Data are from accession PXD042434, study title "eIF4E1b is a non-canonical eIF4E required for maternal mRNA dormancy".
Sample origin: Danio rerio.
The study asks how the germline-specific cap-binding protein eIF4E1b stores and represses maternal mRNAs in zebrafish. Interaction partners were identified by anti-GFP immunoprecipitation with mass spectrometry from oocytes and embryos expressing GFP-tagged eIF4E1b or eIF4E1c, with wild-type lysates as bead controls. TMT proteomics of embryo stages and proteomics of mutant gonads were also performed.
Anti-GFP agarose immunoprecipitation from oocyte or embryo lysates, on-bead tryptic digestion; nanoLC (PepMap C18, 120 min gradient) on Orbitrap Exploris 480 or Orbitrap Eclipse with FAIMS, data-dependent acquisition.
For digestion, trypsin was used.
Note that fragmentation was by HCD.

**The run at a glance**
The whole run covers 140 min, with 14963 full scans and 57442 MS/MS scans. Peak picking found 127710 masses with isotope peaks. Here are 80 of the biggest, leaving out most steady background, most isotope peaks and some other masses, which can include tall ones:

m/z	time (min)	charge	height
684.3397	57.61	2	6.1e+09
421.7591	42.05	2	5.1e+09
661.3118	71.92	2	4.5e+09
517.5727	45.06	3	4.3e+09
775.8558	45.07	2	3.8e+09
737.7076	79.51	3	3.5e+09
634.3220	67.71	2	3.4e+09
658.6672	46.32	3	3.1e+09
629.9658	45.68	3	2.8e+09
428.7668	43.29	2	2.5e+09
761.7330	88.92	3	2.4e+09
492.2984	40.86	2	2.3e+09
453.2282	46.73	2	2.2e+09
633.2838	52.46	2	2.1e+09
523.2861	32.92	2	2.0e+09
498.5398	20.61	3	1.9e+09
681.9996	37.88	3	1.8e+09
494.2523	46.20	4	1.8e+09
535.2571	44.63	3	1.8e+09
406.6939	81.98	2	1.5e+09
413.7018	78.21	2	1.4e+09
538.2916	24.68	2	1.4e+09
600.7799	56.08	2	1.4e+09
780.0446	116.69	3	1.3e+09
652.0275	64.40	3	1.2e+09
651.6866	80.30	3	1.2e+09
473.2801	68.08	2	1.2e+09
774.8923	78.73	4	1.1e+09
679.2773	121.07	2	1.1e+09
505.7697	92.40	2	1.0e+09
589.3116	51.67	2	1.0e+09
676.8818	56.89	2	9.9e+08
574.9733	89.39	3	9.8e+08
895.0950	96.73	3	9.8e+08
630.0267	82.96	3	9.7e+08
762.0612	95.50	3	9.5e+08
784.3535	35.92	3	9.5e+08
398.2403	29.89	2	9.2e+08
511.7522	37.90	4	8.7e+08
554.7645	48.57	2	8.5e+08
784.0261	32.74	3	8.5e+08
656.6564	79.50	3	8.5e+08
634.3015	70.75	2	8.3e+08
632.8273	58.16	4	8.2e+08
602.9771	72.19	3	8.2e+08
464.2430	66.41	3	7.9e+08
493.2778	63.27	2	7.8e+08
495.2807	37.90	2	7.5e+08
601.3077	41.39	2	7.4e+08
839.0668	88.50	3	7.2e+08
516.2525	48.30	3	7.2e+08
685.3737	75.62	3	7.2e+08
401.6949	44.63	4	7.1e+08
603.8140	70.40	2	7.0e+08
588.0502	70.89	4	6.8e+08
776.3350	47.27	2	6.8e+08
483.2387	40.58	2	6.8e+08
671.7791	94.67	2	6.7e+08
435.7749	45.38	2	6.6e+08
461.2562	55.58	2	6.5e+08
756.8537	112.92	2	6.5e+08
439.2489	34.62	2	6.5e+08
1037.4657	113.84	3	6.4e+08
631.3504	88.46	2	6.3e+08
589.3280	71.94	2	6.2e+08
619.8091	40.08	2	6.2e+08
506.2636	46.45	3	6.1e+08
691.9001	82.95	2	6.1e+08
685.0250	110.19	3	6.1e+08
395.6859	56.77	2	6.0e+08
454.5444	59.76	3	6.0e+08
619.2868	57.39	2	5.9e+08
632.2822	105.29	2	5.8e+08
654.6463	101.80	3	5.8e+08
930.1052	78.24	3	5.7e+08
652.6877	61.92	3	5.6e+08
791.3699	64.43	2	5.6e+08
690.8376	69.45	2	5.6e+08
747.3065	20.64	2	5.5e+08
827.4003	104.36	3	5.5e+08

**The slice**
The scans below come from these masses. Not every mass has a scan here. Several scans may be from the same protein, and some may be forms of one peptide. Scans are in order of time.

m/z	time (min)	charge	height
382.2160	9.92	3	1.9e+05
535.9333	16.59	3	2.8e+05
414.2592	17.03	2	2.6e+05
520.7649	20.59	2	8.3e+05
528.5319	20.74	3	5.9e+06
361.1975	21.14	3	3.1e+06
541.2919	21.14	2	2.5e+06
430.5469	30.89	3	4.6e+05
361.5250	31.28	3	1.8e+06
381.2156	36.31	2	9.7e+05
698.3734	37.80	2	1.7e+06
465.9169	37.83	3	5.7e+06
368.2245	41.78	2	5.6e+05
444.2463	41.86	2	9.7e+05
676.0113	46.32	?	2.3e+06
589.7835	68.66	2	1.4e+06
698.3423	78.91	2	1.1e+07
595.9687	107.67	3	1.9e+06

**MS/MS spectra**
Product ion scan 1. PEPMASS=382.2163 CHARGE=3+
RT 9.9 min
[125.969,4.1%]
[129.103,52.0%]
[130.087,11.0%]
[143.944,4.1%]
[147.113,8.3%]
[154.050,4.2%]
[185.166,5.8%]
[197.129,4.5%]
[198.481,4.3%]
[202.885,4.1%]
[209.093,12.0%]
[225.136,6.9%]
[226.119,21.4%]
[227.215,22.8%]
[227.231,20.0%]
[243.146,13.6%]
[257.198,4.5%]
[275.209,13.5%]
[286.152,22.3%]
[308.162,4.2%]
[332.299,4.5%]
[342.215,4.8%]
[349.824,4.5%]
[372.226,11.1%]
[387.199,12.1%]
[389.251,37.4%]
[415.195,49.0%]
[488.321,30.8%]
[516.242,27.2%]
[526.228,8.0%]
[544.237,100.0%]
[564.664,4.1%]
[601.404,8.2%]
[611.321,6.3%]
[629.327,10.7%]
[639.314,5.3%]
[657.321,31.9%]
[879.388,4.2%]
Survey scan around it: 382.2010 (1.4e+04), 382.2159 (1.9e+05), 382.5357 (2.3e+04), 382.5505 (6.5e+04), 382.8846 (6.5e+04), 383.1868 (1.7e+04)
Possible peptides:
* REEELVNKK	confident, 99%
Peaks accounted for:
129.103,y_1-H2O
130.087,y_1-NH3
147.113,y_1
243.146,int(NK)
257.198,y_2-H2O
275.209,y_2
286.152,b_2
342.215,int(VNK)
372.226,y_3-NH3
387.199,a_3
389.251,y_3
415.195,b_3
488.321,y_4
516.242,a_4
526.228,b_4-H2O
544.237,b_4
601.404,y_5
629.327,a_5
639.314,b_5-H2O
657.321,b_5

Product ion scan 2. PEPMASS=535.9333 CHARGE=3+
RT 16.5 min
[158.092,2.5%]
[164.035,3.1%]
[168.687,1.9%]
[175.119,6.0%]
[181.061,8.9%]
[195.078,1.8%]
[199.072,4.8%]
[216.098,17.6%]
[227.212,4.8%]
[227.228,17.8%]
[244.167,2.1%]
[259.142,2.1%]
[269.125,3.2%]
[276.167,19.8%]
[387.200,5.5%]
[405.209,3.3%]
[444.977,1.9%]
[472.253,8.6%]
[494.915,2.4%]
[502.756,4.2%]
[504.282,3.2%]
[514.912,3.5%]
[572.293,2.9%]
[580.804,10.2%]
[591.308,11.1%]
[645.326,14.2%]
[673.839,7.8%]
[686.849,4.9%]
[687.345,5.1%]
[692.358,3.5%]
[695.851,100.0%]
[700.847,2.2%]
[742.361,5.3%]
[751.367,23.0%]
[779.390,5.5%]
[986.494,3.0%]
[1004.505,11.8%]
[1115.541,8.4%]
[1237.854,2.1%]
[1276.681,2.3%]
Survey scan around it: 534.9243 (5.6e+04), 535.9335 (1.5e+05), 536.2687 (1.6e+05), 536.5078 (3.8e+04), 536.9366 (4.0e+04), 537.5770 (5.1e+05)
Possible peptides:
* SQTERPQSTSVETR	confident, 99%
Peaks accounted for:
158.092,y_1-NH3
175.119,y_1
199.072,b_2-NH3
216.098,b_2
259.142,y_2-NH3
276.167,y_2
387.200,y_3-H2O
405.209,y_3
502.756,y_9++
504.282,y_4
572.293,y_10-NH3++
580.804,y_10++
591.308,y_5
645.326,y_11++
686.849,y_12-H2O++
687.345,y_12-NH3++
692.358,y_6
695.851,y_12++
751.367,y_13-NH3++
779.390,y_7
986.494,y_9-H2O
1004.505,y_9

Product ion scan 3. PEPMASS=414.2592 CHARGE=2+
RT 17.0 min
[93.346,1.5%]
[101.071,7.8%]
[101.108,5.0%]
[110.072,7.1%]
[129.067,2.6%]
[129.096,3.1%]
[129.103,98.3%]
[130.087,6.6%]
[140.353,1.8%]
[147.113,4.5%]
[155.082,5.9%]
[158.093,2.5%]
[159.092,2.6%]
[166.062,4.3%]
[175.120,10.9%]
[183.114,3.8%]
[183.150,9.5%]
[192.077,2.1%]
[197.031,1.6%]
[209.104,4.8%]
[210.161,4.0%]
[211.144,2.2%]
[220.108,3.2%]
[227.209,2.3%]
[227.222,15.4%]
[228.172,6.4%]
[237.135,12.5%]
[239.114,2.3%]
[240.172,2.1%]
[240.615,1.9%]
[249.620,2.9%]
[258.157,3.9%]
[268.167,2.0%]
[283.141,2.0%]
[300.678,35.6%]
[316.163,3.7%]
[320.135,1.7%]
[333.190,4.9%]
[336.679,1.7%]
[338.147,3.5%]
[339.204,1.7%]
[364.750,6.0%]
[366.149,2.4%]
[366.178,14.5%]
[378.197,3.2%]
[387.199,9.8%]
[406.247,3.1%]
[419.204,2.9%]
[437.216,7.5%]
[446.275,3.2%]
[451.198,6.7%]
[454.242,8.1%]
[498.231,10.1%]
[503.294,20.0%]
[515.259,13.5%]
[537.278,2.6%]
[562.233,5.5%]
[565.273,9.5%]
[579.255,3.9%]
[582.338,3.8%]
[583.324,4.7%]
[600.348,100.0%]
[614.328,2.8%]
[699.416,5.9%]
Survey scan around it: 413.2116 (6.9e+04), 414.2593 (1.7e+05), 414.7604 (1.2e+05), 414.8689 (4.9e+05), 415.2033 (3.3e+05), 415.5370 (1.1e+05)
Possible peptides:
* KVPGIASR	confident, 99%
Peaks accounted for:
101.108,a_1
158.093,y_1-NH3
175.120,y_1
183.114,b_4-NH3++
210.161,b_2-H2O
211.144,b_2-NH3
228.172,b_2
268.167,int(PGI)
300.678,y_6++
316.163,y_3-NH3
333.190,y_3
339.204,int(PGIA)
446.275,y_4
503.294,y_5
582.338,y_6-H2O
583.324,y_6-NH3
600.348,y_6
699.416,y_7
Probable co-eluting peptide: VHEAQVQEM(ox)R [z=3] - b_2 237.135, b_3 366.178, b_4 437.216, y_3 451.198, b_5 565.273, y_4 579.255

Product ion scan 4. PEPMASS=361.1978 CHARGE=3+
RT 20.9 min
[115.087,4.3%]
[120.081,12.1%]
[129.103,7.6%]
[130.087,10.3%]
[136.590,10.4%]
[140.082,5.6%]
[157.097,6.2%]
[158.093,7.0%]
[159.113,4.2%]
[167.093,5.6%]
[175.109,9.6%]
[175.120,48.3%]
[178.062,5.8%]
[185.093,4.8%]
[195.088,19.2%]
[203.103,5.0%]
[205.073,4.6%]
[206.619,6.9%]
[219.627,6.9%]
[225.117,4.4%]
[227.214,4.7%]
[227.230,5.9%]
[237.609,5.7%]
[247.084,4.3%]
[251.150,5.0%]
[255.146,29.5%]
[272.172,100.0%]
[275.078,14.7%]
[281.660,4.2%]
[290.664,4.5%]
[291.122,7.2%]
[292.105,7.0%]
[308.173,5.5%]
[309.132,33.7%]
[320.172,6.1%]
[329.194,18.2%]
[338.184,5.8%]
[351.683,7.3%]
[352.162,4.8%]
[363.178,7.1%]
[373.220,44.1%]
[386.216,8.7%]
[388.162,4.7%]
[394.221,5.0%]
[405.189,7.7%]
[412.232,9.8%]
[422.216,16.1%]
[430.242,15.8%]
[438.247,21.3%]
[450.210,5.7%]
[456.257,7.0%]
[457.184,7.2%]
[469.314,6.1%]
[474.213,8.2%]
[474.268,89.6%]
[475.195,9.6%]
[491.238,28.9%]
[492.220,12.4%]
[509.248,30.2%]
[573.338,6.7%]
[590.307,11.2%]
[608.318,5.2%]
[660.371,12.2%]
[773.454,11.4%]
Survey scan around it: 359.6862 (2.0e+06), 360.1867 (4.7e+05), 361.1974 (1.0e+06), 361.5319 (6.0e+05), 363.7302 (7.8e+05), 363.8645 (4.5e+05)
Possible peptides:
* NGHLSVTTPR	confident, 99%
Peaks accounted for:
136.590,y_2++
158.093,y_1-NH3
167.093,int(GH-CO)
175.109,int(TT-CO)
175.120,y_1
185.093,int(TT-H2O)
195.088,int(GH)
203.103,int(TT)
251.150,int(HL)
255.146,y_2-NH3
272.172,y_2
291.122,b_3-H2O
292.105,b_3-NH3
308.173,int(GHL)
309.132,b_3
320.172,int(HLS-H2O)
338.184,int(HLS)
373.220,y_3
394.221,a_4
405.189,b_4-NH3
422.216,b_4
456.257,y_4-H2O
474.268,y_4
491.238,b_5-H2O
492.220,b_5-NH3
509.248,b_5
573.338,y_5
590.307,b_6-H2O
608.318,b_6
660.371,y_6
773.454,y_7

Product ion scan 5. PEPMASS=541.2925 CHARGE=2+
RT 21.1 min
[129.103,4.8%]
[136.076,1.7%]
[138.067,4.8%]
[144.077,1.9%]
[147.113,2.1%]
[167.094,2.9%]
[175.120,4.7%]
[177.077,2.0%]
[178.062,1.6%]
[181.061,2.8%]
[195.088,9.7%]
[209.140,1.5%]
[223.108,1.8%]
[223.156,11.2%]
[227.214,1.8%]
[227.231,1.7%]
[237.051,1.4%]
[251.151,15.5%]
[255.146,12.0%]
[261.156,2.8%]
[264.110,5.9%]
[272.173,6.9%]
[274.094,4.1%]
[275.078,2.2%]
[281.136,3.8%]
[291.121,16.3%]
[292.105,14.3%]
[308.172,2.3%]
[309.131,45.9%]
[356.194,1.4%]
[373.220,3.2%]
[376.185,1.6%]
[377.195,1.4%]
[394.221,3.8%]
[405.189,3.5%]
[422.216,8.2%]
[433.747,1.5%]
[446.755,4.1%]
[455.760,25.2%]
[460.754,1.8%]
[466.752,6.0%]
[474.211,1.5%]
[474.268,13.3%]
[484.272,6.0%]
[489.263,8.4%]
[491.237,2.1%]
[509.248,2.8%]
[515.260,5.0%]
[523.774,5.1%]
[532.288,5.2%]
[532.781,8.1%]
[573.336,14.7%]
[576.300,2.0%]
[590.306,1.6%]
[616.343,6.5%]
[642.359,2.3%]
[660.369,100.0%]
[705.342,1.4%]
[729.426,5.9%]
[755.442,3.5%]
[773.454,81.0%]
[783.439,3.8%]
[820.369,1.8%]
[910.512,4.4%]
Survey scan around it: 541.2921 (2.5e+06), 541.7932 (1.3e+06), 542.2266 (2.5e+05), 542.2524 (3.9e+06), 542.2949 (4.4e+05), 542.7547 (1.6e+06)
The same neutral mass as scan 4, at another charge and at about the same time. The peaks in common include that scan's b_5, y_1, y_2, y_3, y_4, y_5, y_6 and y_7.
Possible peptides:
* NGHLSVTTPR	confident, 99%
Peaks accounted for:
144.077,a_2
167.094,int(GH-CO)
175.120,y_1
195.088,int(GH)
223.156,int(HL-CO)
251.151,int(HL)
255.146,y_2-NH3
272.173,y_2
281.136,a_3
291.121,b_3-H2O
292.105,b_3-NH3
308.172,int(GHL)
309.131,b_3
356.194,y_3-NH3
373.220,y_3
394.221,a_4
405.189,b_4-NH3
422.216,b_4
446.755,y_8-H2O++
455.760,y_8++
474.268,y_4
484.272,y_9++
491.237,b_5-H2O
509.248,b_5
532.288,parent-H2O++
532.781,parent-NH3++
573.336,y_5
590.306,b_6-H2O
642.359,y_6-H2O
660.369,y_6
755.442,y_7-H2O
773.454,y_7
910.512,y_8

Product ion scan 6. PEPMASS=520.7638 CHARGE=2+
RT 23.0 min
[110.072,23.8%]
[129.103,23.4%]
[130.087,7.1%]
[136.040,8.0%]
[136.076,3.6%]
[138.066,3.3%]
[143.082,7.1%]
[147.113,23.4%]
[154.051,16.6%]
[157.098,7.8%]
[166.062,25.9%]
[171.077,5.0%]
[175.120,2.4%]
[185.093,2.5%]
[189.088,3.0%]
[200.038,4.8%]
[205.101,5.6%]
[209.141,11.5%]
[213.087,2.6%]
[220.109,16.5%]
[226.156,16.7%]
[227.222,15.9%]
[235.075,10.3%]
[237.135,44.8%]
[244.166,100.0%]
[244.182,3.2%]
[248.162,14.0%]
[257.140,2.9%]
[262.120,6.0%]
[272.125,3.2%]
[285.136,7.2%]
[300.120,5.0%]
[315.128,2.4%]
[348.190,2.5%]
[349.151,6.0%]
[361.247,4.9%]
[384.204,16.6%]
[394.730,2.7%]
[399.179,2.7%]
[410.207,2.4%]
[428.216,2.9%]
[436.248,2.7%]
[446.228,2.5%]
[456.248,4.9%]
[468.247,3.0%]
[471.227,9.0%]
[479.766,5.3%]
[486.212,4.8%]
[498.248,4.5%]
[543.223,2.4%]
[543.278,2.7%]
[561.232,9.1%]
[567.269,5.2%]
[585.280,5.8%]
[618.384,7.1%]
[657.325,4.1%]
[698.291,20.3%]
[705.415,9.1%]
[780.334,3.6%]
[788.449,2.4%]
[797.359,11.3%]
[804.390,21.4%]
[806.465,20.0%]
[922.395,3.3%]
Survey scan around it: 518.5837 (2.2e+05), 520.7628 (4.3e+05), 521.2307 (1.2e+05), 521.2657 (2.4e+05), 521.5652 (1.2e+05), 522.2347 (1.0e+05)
Possible peptides:
* VHFNSPDPK	confident, 99%
Peaks accounted for:
110.072,immonium H
129.103,y_1-H2O
130.087,y_1-NH3
147.113,y_1
157.098,int(SP-CO)
185.093,int(SP)
209.141,a_2
213.087,int(PD)
226.156,y_2-H2O
237.135,b_2
244.166,y_2
257.140,int(HF-CO)
262.120,int(FN)
285.136,int(HF)
300.120,int(SPD)
349.151,int(FNS)
384.204,b_3
399.179,int(HFN)
456.248,y_4
471.227,y_8++
486.212,int(HFNS)
498.248,b_4
543.278,y_5
567.269,b_5-H2O
585.280,b_5
657.325,y_6
780.334,b_7-NH3
797.359,b_7
804.390,y_7

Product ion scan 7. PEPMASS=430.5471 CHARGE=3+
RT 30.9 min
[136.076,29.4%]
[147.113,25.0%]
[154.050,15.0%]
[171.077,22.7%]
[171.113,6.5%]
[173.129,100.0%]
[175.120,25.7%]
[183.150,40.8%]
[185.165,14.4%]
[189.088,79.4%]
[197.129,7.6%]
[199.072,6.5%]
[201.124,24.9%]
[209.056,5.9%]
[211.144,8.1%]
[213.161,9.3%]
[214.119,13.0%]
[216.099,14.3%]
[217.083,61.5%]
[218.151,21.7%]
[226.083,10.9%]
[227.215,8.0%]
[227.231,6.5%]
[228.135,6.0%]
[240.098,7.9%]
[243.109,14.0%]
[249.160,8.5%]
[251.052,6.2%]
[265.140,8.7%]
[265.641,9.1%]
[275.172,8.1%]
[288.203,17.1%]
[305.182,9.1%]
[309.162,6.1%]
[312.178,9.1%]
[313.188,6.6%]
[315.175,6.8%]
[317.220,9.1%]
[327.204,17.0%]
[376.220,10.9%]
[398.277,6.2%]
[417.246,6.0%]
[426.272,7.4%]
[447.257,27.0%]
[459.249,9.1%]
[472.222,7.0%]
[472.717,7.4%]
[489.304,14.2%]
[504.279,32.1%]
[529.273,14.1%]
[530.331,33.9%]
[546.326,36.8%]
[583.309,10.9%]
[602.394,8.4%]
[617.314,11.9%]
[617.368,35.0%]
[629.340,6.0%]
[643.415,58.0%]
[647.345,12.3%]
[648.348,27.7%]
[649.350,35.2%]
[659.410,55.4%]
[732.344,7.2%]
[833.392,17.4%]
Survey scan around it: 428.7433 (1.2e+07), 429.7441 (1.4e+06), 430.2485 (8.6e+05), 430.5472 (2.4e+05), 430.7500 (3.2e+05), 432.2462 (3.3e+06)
Possible peptides:
* TNLQTDGTFHR	probable, 90%
Peaks accounted for:
175.120,y_1
199.072,b_2-NH3
216.099,b_2
309.162,y_5++
312.178,y_2
459.249,y_3
472.222,y_8-H2O++
472.717,y_8-NH3++
617.314,y_5
732.344,y_6
833.392,y_7

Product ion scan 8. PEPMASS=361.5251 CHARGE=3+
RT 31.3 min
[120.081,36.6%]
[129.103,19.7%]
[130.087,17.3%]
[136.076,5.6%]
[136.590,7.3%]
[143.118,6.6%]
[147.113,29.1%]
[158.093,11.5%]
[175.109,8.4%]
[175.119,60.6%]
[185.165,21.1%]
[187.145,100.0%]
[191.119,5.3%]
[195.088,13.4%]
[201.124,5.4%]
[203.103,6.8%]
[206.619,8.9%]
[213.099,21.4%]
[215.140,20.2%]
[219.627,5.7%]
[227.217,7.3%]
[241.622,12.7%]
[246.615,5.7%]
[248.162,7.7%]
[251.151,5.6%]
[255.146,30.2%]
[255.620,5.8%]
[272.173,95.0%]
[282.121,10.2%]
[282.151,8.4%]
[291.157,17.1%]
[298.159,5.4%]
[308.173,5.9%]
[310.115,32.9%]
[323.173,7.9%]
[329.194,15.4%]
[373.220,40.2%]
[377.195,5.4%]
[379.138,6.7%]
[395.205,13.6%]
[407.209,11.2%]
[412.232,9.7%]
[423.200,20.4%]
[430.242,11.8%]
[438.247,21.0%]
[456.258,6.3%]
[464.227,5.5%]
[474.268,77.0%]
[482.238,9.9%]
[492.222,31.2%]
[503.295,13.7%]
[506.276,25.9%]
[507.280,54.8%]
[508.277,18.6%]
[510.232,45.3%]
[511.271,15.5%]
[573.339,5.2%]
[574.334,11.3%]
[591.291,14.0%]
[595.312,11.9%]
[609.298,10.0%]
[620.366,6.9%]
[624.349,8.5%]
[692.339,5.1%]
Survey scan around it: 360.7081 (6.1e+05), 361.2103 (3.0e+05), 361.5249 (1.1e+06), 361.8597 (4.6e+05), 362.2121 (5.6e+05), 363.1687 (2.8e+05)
Against scan 4, the neutral mass is about 0.98 Da heavier. Recurring here: that scan's y_1, y_2, y_2++, y_3, y_4 and y_5. Shifted by that mass: that scan's b_3 to 310.115, b_4 to 423.200, b_5 to 510.232, b_6 to 609.298.
Possible peptides:
* N(deam)GHLSVTTPR	confident, 99%
Peaks accounted for:
136.590,y_2++
158.093,y_1-NH3
175.109,int(TT-CO)
175.119,y_1
195.088,int(GH)
201.124,int(LS)
203.103,int(TT)
246.615,b_5-H2O++
251.151,int(HL)
255.146,y_2-NH3
255.620,b_5++
272.173,y_2
282.121,a_3
308.173,int(GHL)
310.115,b_3
373.220,y_3
395.205,a_4
423.200,b_4
456.258,y_4-H2O
474.268,y_4
482.238,a_5
492.222,b_5-H2O
510.232,b_5
573.339,y_5
591.291,b_6-H2O
609.298,b_6
692.339,b_7-H2O

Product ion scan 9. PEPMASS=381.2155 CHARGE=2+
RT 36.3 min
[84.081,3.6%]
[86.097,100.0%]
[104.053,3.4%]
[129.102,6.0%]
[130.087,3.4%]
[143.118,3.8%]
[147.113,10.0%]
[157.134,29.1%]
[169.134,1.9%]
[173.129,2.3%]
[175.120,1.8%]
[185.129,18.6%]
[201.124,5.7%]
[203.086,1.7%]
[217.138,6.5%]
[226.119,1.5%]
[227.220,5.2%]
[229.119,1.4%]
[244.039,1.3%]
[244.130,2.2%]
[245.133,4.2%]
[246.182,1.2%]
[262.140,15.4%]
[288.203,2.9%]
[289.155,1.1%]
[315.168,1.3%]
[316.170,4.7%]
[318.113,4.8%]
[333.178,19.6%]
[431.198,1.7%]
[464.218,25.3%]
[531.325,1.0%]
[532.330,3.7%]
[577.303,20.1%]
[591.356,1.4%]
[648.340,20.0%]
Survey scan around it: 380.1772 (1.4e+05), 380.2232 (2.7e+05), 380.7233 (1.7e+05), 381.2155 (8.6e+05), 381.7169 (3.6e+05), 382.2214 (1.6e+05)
Possible peptides:
* LAIMADK	confident, 99%
Peaks accounted for:
84.081,immonium K-NH3
86.097,immonium L/I
104.053,immonium M
129.102,y_1-H2O
130.087,y_1-NH3
147.113,y_1
157.134,a_2
185.129,b_2
203.086,int(MA)
217.138,int(IM-CO)
244.130,y_2-H2O
245.133,int(IM)
262.140,y_2
289.155,y_5++
315.168,y_3-H2O
316.170,int(AIM)
318.113,int(MAD)
333.178,y_3
431.198,int(IMAD)
464.218,y_4
577.303,y_5
648.340,y_6

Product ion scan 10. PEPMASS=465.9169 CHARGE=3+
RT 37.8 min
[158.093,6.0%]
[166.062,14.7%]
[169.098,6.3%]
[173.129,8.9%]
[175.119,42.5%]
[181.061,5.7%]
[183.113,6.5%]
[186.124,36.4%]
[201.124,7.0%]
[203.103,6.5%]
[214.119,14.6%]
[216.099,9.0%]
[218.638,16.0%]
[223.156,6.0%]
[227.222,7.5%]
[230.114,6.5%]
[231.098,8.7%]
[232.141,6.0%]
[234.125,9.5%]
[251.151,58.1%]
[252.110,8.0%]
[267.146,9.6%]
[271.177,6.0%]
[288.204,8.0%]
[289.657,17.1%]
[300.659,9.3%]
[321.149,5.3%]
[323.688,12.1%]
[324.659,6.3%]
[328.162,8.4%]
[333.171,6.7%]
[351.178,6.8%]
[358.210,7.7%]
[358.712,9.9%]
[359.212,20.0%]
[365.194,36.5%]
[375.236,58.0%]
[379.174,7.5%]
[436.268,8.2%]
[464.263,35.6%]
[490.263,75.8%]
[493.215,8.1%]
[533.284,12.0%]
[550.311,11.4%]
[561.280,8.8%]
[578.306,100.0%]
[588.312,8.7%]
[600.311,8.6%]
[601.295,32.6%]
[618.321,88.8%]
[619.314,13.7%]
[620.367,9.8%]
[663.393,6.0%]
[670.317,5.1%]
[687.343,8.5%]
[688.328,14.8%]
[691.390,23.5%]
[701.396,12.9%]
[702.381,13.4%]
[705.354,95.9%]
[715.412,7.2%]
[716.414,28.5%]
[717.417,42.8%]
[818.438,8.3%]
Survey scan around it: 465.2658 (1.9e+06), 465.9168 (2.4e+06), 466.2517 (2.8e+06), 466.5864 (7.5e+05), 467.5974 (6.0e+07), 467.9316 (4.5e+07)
Possible peptides:
* IHNVNISQDSIR	confident, 99%
Peaks accounted for:
158.093,y_1-NH3
173.129,int(IS-CO)
175.119,y_1
183.113,int(IS-H2O)
186.124,int(NV-CO)
201.124,int(IS)
214.119,int(NV)
216.099,int(SQ)
223.156,a_2
251.151,b_2
252.110,int(HN)
271.177,y_2-NH3
288.204,y_2
289.657,b_5++
300.659,y_5-H2O++
328.162,int(NVN)
351.178,int(HNV)
358.210,y_3-NH3
365.194,b_3
375.236,y_3
436.268,a_4
464.263,b_4
490.263,y_4
550.311,a_5
561.280,b_5-NH3
578.306,b_5
600.311,y_5-H2O
601.295,y_5-NH3
618.321,y_5
663.393,a_6
687.343,y_6-H2O
688.328,y_6-NH3
691.390,b_6
705.354,y_6
818.438,y_7

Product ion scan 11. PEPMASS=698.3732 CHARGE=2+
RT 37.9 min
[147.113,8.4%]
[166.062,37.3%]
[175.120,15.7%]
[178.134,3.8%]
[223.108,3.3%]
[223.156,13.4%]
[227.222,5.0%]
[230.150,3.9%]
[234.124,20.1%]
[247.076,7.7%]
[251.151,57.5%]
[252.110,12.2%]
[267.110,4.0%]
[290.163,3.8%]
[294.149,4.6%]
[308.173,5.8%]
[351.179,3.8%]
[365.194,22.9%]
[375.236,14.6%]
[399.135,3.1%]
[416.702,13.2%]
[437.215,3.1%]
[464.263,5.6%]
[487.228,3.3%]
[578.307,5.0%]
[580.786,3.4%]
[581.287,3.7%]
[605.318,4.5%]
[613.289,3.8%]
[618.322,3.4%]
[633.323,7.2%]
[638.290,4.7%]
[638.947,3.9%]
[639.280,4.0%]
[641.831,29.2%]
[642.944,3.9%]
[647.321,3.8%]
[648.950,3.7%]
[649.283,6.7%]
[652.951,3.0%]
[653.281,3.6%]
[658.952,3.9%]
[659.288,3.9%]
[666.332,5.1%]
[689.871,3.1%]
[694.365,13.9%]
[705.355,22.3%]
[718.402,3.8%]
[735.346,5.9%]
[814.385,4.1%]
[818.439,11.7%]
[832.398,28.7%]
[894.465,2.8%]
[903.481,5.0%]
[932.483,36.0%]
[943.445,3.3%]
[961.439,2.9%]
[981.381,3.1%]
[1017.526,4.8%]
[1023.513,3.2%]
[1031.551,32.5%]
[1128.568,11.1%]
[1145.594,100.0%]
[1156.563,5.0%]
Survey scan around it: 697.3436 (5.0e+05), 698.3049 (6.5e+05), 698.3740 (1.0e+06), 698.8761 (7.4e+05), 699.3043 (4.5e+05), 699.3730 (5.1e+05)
Same neutral mass as scan 10, in a different charge state and at about the same time. Recurring here: that scan's b_3, b_4, b_5, y_1, y_3, y_5, y_6 and y_7.
Possible peptides:
* IHNVNISQDSIR	confident, 99%
Peaks accounted for:
175.120,y_1
223.156,a_2
251.151,b_2
252.110,int(HN)
351.179,int(HNV)
365.194,b_3
375.236,y_3
464.263,b_4
578.307,b_5
618.322,y_5
633.323,y_11-NH3++
641.831,y_11++
705.355,y_6
818.439,y_7
932.483,y_8
1031.551,y_9
1128.568,y_10-NH3
1145.594,y_10

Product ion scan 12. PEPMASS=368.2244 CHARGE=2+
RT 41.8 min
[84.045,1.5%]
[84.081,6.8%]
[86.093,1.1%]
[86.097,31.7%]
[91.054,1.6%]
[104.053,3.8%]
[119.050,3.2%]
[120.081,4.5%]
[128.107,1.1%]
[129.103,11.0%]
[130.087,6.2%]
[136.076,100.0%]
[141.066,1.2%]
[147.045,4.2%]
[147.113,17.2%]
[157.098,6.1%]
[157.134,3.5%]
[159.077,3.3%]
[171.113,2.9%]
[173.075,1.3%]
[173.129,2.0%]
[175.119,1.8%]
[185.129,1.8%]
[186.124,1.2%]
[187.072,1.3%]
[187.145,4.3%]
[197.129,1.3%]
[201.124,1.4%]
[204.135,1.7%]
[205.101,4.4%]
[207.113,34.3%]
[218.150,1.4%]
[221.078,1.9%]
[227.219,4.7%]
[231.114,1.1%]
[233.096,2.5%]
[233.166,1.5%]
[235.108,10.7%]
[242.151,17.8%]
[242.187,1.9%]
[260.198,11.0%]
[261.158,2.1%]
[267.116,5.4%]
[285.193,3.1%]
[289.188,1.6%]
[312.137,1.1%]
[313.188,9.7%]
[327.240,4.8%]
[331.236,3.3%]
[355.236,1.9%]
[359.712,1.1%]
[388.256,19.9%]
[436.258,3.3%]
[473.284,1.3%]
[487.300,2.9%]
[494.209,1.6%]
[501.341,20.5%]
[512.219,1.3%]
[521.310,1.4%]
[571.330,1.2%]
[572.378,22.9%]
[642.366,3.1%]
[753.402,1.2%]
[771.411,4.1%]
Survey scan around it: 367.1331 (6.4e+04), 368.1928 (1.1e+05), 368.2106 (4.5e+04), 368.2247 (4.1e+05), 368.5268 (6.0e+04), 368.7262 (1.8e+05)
Possible peptides:
* YAIGAIK	confident, 99%
Peaks accounted for:
84.081,immonium K-NH3
86.097,immonium L/I
129.103,y_1-H2O
130.087,y_1-NH3
136.076,immonium Y
147.113,y_1
157.134,int(AI-CO)
171.113,int(IG)
185.129,int(AI)
207.113,a_2
235.108,b_2
242.151,int(AIG)
242.187,y_2-H2O
260.198,y_2
313.188,int(AIGA)
331.236,y_3
355.236,int(IGAI)
359.712,parent-NH3++
388.256,y_4
501.341,y_5
571.330,b_6-H2O
572.378,y_6

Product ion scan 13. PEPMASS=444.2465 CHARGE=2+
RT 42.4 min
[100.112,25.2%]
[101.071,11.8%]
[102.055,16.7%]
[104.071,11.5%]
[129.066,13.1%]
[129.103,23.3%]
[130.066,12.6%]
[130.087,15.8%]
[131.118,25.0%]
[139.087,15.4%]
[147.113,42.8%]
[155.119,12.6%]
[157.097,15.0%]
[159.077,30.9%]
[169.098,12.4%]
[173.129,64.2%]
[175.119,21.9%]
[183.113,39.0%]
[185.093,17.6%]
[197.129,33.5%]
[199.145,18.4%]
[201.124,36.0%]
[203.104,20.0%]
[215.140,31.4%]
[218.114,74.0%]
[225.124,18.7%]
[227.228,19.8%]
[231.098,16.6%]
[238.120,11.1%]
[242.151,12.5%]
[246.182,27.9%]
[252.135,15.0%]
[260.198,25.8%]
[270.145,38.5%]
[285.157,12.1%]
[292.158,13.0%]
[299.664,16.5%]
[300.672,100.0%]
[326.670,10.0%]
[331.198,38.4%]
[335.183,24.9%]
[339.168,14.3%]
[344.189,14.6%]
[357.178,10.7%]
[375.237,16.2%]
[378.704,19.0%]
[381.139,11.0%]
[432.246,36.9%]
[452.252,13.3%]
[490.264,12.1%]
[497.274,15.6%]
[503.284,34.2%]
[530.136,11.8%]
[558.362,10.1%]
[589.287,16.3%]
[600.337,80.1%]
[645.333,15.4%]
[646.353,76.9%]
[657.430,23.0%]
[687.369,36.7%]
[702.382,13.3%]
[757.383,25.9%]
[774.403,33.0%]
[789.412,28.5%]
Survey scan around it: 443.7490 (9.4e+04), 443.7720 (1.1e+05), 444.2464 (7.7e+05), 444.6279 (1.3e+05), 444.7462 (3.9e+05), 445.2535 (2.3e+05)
Possible peptides:
* LQDLEAAK	likely, 70%
Peaks accounted for:
101.071,immonium Q
102.055,immonium E
129.103,y_1-H2O
130.087,y_1-NH3
147.113,y_1
201.124,y_2-NH3
225.124,b_2-NH3
242.151,b_2
339.168,b_3-H2O
357.178,b_3
452.252,b_4-H2O
774.403,y_7

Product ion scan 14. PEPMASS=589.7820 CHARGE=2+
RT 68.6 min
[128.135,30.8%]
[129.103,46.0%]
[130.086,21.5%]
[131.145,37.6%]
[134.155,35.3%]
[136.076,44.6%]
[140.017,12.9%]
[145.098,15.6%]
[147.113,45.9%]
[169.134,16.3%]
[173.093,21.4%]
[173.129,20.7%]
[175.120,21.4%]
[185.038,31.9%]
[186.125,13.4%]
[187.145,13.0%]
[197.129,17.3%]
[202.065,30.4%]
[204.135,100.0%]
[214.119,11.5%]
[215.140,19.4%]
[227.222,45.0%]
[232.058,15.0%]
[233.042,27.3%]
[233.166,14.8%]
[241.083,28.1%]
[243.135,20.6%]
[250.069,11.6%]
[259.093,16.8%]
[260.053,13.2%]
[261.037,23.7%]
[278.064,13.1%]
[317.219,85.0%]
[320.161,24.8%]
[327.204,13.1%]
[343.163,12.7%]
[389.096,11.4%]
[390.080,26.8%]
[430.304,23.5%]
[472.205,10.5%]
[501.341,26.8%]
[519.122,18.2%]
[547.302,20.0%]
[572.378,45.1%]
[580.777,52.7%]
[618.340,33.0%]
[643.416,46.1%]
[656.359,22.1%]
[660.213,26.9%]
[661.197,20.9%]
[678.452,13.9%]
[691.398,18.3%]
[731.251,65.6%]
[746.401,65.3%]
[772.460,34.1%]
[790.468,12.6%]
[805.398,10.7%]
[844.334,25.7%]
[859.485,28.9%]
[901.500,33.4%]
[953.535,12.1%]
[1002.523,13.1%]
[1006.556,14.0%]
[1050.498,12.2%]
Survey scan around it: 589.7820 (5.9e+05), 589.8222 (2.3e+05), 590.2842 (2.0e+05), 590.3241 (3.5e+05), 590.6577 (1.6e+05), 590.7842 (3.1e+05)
Possible peptides:
* QC[+45.9877]EEAAAILGK	probable, 90%
Peaks accounted for:
129.103,y_1-H2O
130.086,y_1-NH3
147.113,y_1
186.125,y_2-H2O
204.135,y_2
214.119,int(AAA)
241.083,int(EE-H2O)
250.069,a_2
259.093,int(EE)
260.053,b_2-H2O
261.037,b_2-NH3
278.064,b_2
317.219,y_3
327.204,int(AAAI)
343.163,int(EAAA)
389.096,b_3-H2O
390.080,b_3-NH3
430.304,y_4
501.341,y_5
519.122,b_4-NH3
572.378,y_6
580.777,parent-H2O++
643.416,y_7
660.213,b_6-H2O
661.197,b_6-NH3
731.251,b_7-H2O
772.460,y_8
844.334,b_8-H2O
901.500,y_9
1050.498,y_10

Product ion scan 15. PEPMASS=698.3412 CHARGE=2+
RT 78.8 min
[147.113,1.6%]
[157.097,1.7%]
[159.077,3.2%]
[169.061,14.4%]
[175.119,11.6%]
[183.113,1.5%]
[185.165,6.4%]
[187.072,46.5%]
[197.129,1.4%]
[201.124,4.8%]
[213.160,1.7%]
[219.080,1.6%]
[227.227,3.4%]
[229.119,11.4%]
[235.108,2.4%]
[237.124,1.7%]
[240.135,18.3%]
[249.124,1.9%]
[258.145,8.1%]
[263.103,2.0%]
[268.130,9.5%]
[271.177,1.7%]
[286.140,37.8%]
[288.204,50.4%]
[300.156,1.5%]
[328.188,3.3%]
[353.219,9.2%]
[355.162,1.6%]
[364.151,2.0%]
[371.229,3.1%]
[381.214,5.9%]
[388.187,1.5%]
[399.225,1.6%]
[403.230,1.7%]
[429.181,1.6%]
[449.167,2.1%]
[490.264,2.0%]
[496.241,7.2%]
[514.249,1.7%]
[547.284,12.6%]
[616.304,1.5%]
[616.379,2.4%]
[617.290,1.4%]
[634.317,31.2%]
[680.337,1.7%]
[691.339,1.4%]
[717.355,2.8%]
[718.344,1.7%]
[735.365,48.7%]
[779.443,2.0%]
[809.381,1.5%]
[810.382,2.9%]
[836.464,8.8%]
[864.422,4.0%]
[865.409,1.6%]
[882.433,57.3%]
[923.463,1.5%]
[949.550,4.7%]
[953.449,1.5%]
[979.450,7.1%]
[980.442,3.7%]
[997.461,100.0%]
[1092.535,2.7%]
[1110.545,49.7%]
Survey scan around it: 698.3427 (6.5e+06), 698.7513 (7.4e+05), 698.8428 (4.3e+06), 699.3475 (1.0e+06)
Possible peptides:
* EGVIDFTSGSDLR	confident, 99%
Peaks accounted for:
157.097,int(GV)
159.077,a_2
169.061,b_2-H2O
175.119,y_1
185.165,int(VI-CO)
187.072,b_2
201.124,int(ID-CO)
213.160,int(VI)
229.119,int(ID)
235.108,int(DF-CO)
249.124,int(FT)
258.145,a_3
263.103,int(DF)
268.130,b_3-H2O
271.177,y_2-NH3
286.140,b_3
288.204,y_2
328.188,int(VID)
364.151,int(DFT)
371.229,a_4
381.214,b_4-H2O
399.225,b_4
403.230,y_3
490.264,y_4
496.241,b_5-H2O
514.249,b_5
547.284,y_5
616.304,y_6-H2O
617.290,y_6-NH3
634.317,y_6
717.355,y_7-H2O
718.344,y_7-NH3
735.365,y_7
864.422,y_8-H2O
865.409,y_8-NH3
882.433,y_8
979.450,y_9-H2O
980.442,y_9-NH3
997.461,y_9
1092.535,y_10-H2O
1110.545,y_10

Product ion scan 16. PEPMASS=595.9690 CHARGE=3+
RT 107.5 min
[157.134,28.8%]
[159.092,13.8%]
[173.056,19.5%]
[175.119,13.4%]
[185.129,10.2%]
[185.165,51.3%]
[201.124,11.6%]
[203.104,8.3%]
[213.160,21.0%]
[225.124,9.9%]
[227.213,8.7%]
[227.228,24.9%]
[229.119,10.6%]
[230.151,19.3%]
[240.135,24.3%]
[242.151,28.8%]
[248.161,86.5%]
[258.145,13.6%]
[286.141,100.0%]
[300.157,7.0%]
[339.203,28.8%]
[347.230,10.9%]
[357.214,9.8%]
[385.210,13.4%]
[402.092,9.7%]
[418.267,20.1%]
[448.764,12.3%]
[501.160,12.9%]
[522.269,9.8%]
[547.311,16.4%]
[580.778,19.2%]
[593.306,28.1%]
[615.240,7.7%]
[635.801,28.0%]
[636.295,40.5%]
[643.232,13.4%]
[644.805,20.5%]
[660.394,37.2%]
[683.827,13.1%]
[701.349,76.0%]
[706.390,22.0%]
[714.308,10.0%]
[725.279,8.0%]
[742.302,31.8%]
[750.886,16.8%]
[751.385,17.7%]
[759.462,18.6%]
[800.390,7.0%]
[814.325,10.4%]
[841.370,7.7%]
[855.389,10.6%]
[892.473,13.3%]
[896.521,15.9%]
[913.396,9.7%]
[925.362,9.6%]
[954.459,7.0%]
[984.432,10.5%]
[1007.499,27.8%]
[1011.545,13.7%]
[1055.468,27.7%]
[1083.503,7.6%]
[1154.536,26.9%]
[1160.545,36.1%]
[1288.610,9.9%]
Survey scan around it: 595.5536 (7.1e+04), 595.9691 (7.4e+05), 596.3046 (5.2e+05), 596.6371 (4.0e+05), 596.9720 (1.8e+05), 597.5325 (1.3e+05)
Possible peptides:
* GDLVLQC[+45.9877]DHVIEAVTK	probable, 90%
Peaks accounted for:
173.056,b_2
185.165,int(LV-CO)
201.124,y_4-NH3++
213.160,int(LV)
229.119,int(DL)
230.151,y_2-H2O
242.151,int(LQ)
248.161,y_2
258.145,a_3
286.141,b_3
347.230,y_3
357.214,a_4
385.210,b_4
402.092,int(C[+45.9877]DH)
418.267,y_4
448.764,y_8++
501.160,int(C[+45.9877]DHV)
547.311,y_5
580.778,y_10++
635.801,y_11-H2O++
636.295,y_11-NH3++
644.805,y_11++
660.394,y_6
701.349,y_12++
750.886,y_13++
751.385,y_13++ M+1
759.462,y_7
896.521,y_8
1011.545,y_9
1160.545,y_10
1288.610,y_11
Probable co-eluting peptide: AIDWLAFAER [z=2] - y_1 175.119, b_2 185.129, b_3 300.157, y_4 522.269, y_5 593.306, y_6 706.390, y_7 892.473, y_8 1007.499

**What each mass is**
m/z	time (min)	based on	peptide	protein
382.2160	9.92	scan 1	REEELVNKK	lima1b
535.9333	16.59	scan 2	SQTERPQSTSVETR	lima1b
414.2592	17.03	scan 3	KVPGIASR	cxadr
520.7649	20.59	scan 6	VHFNSPDPK	cxadr
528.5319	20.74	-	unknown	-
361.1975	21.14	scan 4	NGHLSVTTPR	myo1c
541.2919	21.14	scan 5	NGHLSVTTPR	myo1c
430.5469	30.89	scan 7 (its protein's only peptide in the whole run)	TNLQTDGTFHR	tpcn1 (rests on one peptide)
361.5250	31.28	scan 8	N(deam)GHLSVTTPR	myo1c
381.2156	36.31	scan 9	LAIMADK	myo1c
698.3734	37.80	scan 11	IHNVNISQDSIR	myo1c
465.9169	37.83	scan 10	IHNVNISQDSIR	myo1c
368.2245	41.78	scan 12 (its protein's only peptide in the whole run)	YAIGAIK	hgs (rests on one peptide)
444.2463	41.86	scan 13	LQDLEAAK (uncertain)	galk1, if the peptide is right
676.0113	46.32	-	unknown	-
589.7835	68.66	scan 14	QC[+45.9877]EEAAAILGK	galk1
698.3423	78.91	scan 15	EGVIDFTSGSDLR	myo1c
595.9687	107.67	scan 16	GDLVLQC[+45.9877]DHVIEAVTK	myo1c

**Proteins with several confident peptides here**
- Scans 1 and 2: 2 peptides of Uncharacterized protein lima1b isoform X1 (lima1b, A0AC58GRC9). These scans cover residues 754-767 and 1006-1014 of its 1126 residues.
- Scans 3 and 6: 2 peptides of Coxsackievirus and adenovirus receptor homolog (cxadr, Q90Y50). These scans cover residues 95-103 and 128-135 of its 372 residues.
- Scans 4, 5, 8, 9, 10, 11, 15 and 16: 5 peptides of Unconventional myosin-Ic (myo1c, A5PF48). These scans cover residues 955-989, 997-1009 and 1015-1024 of its 1026 residues.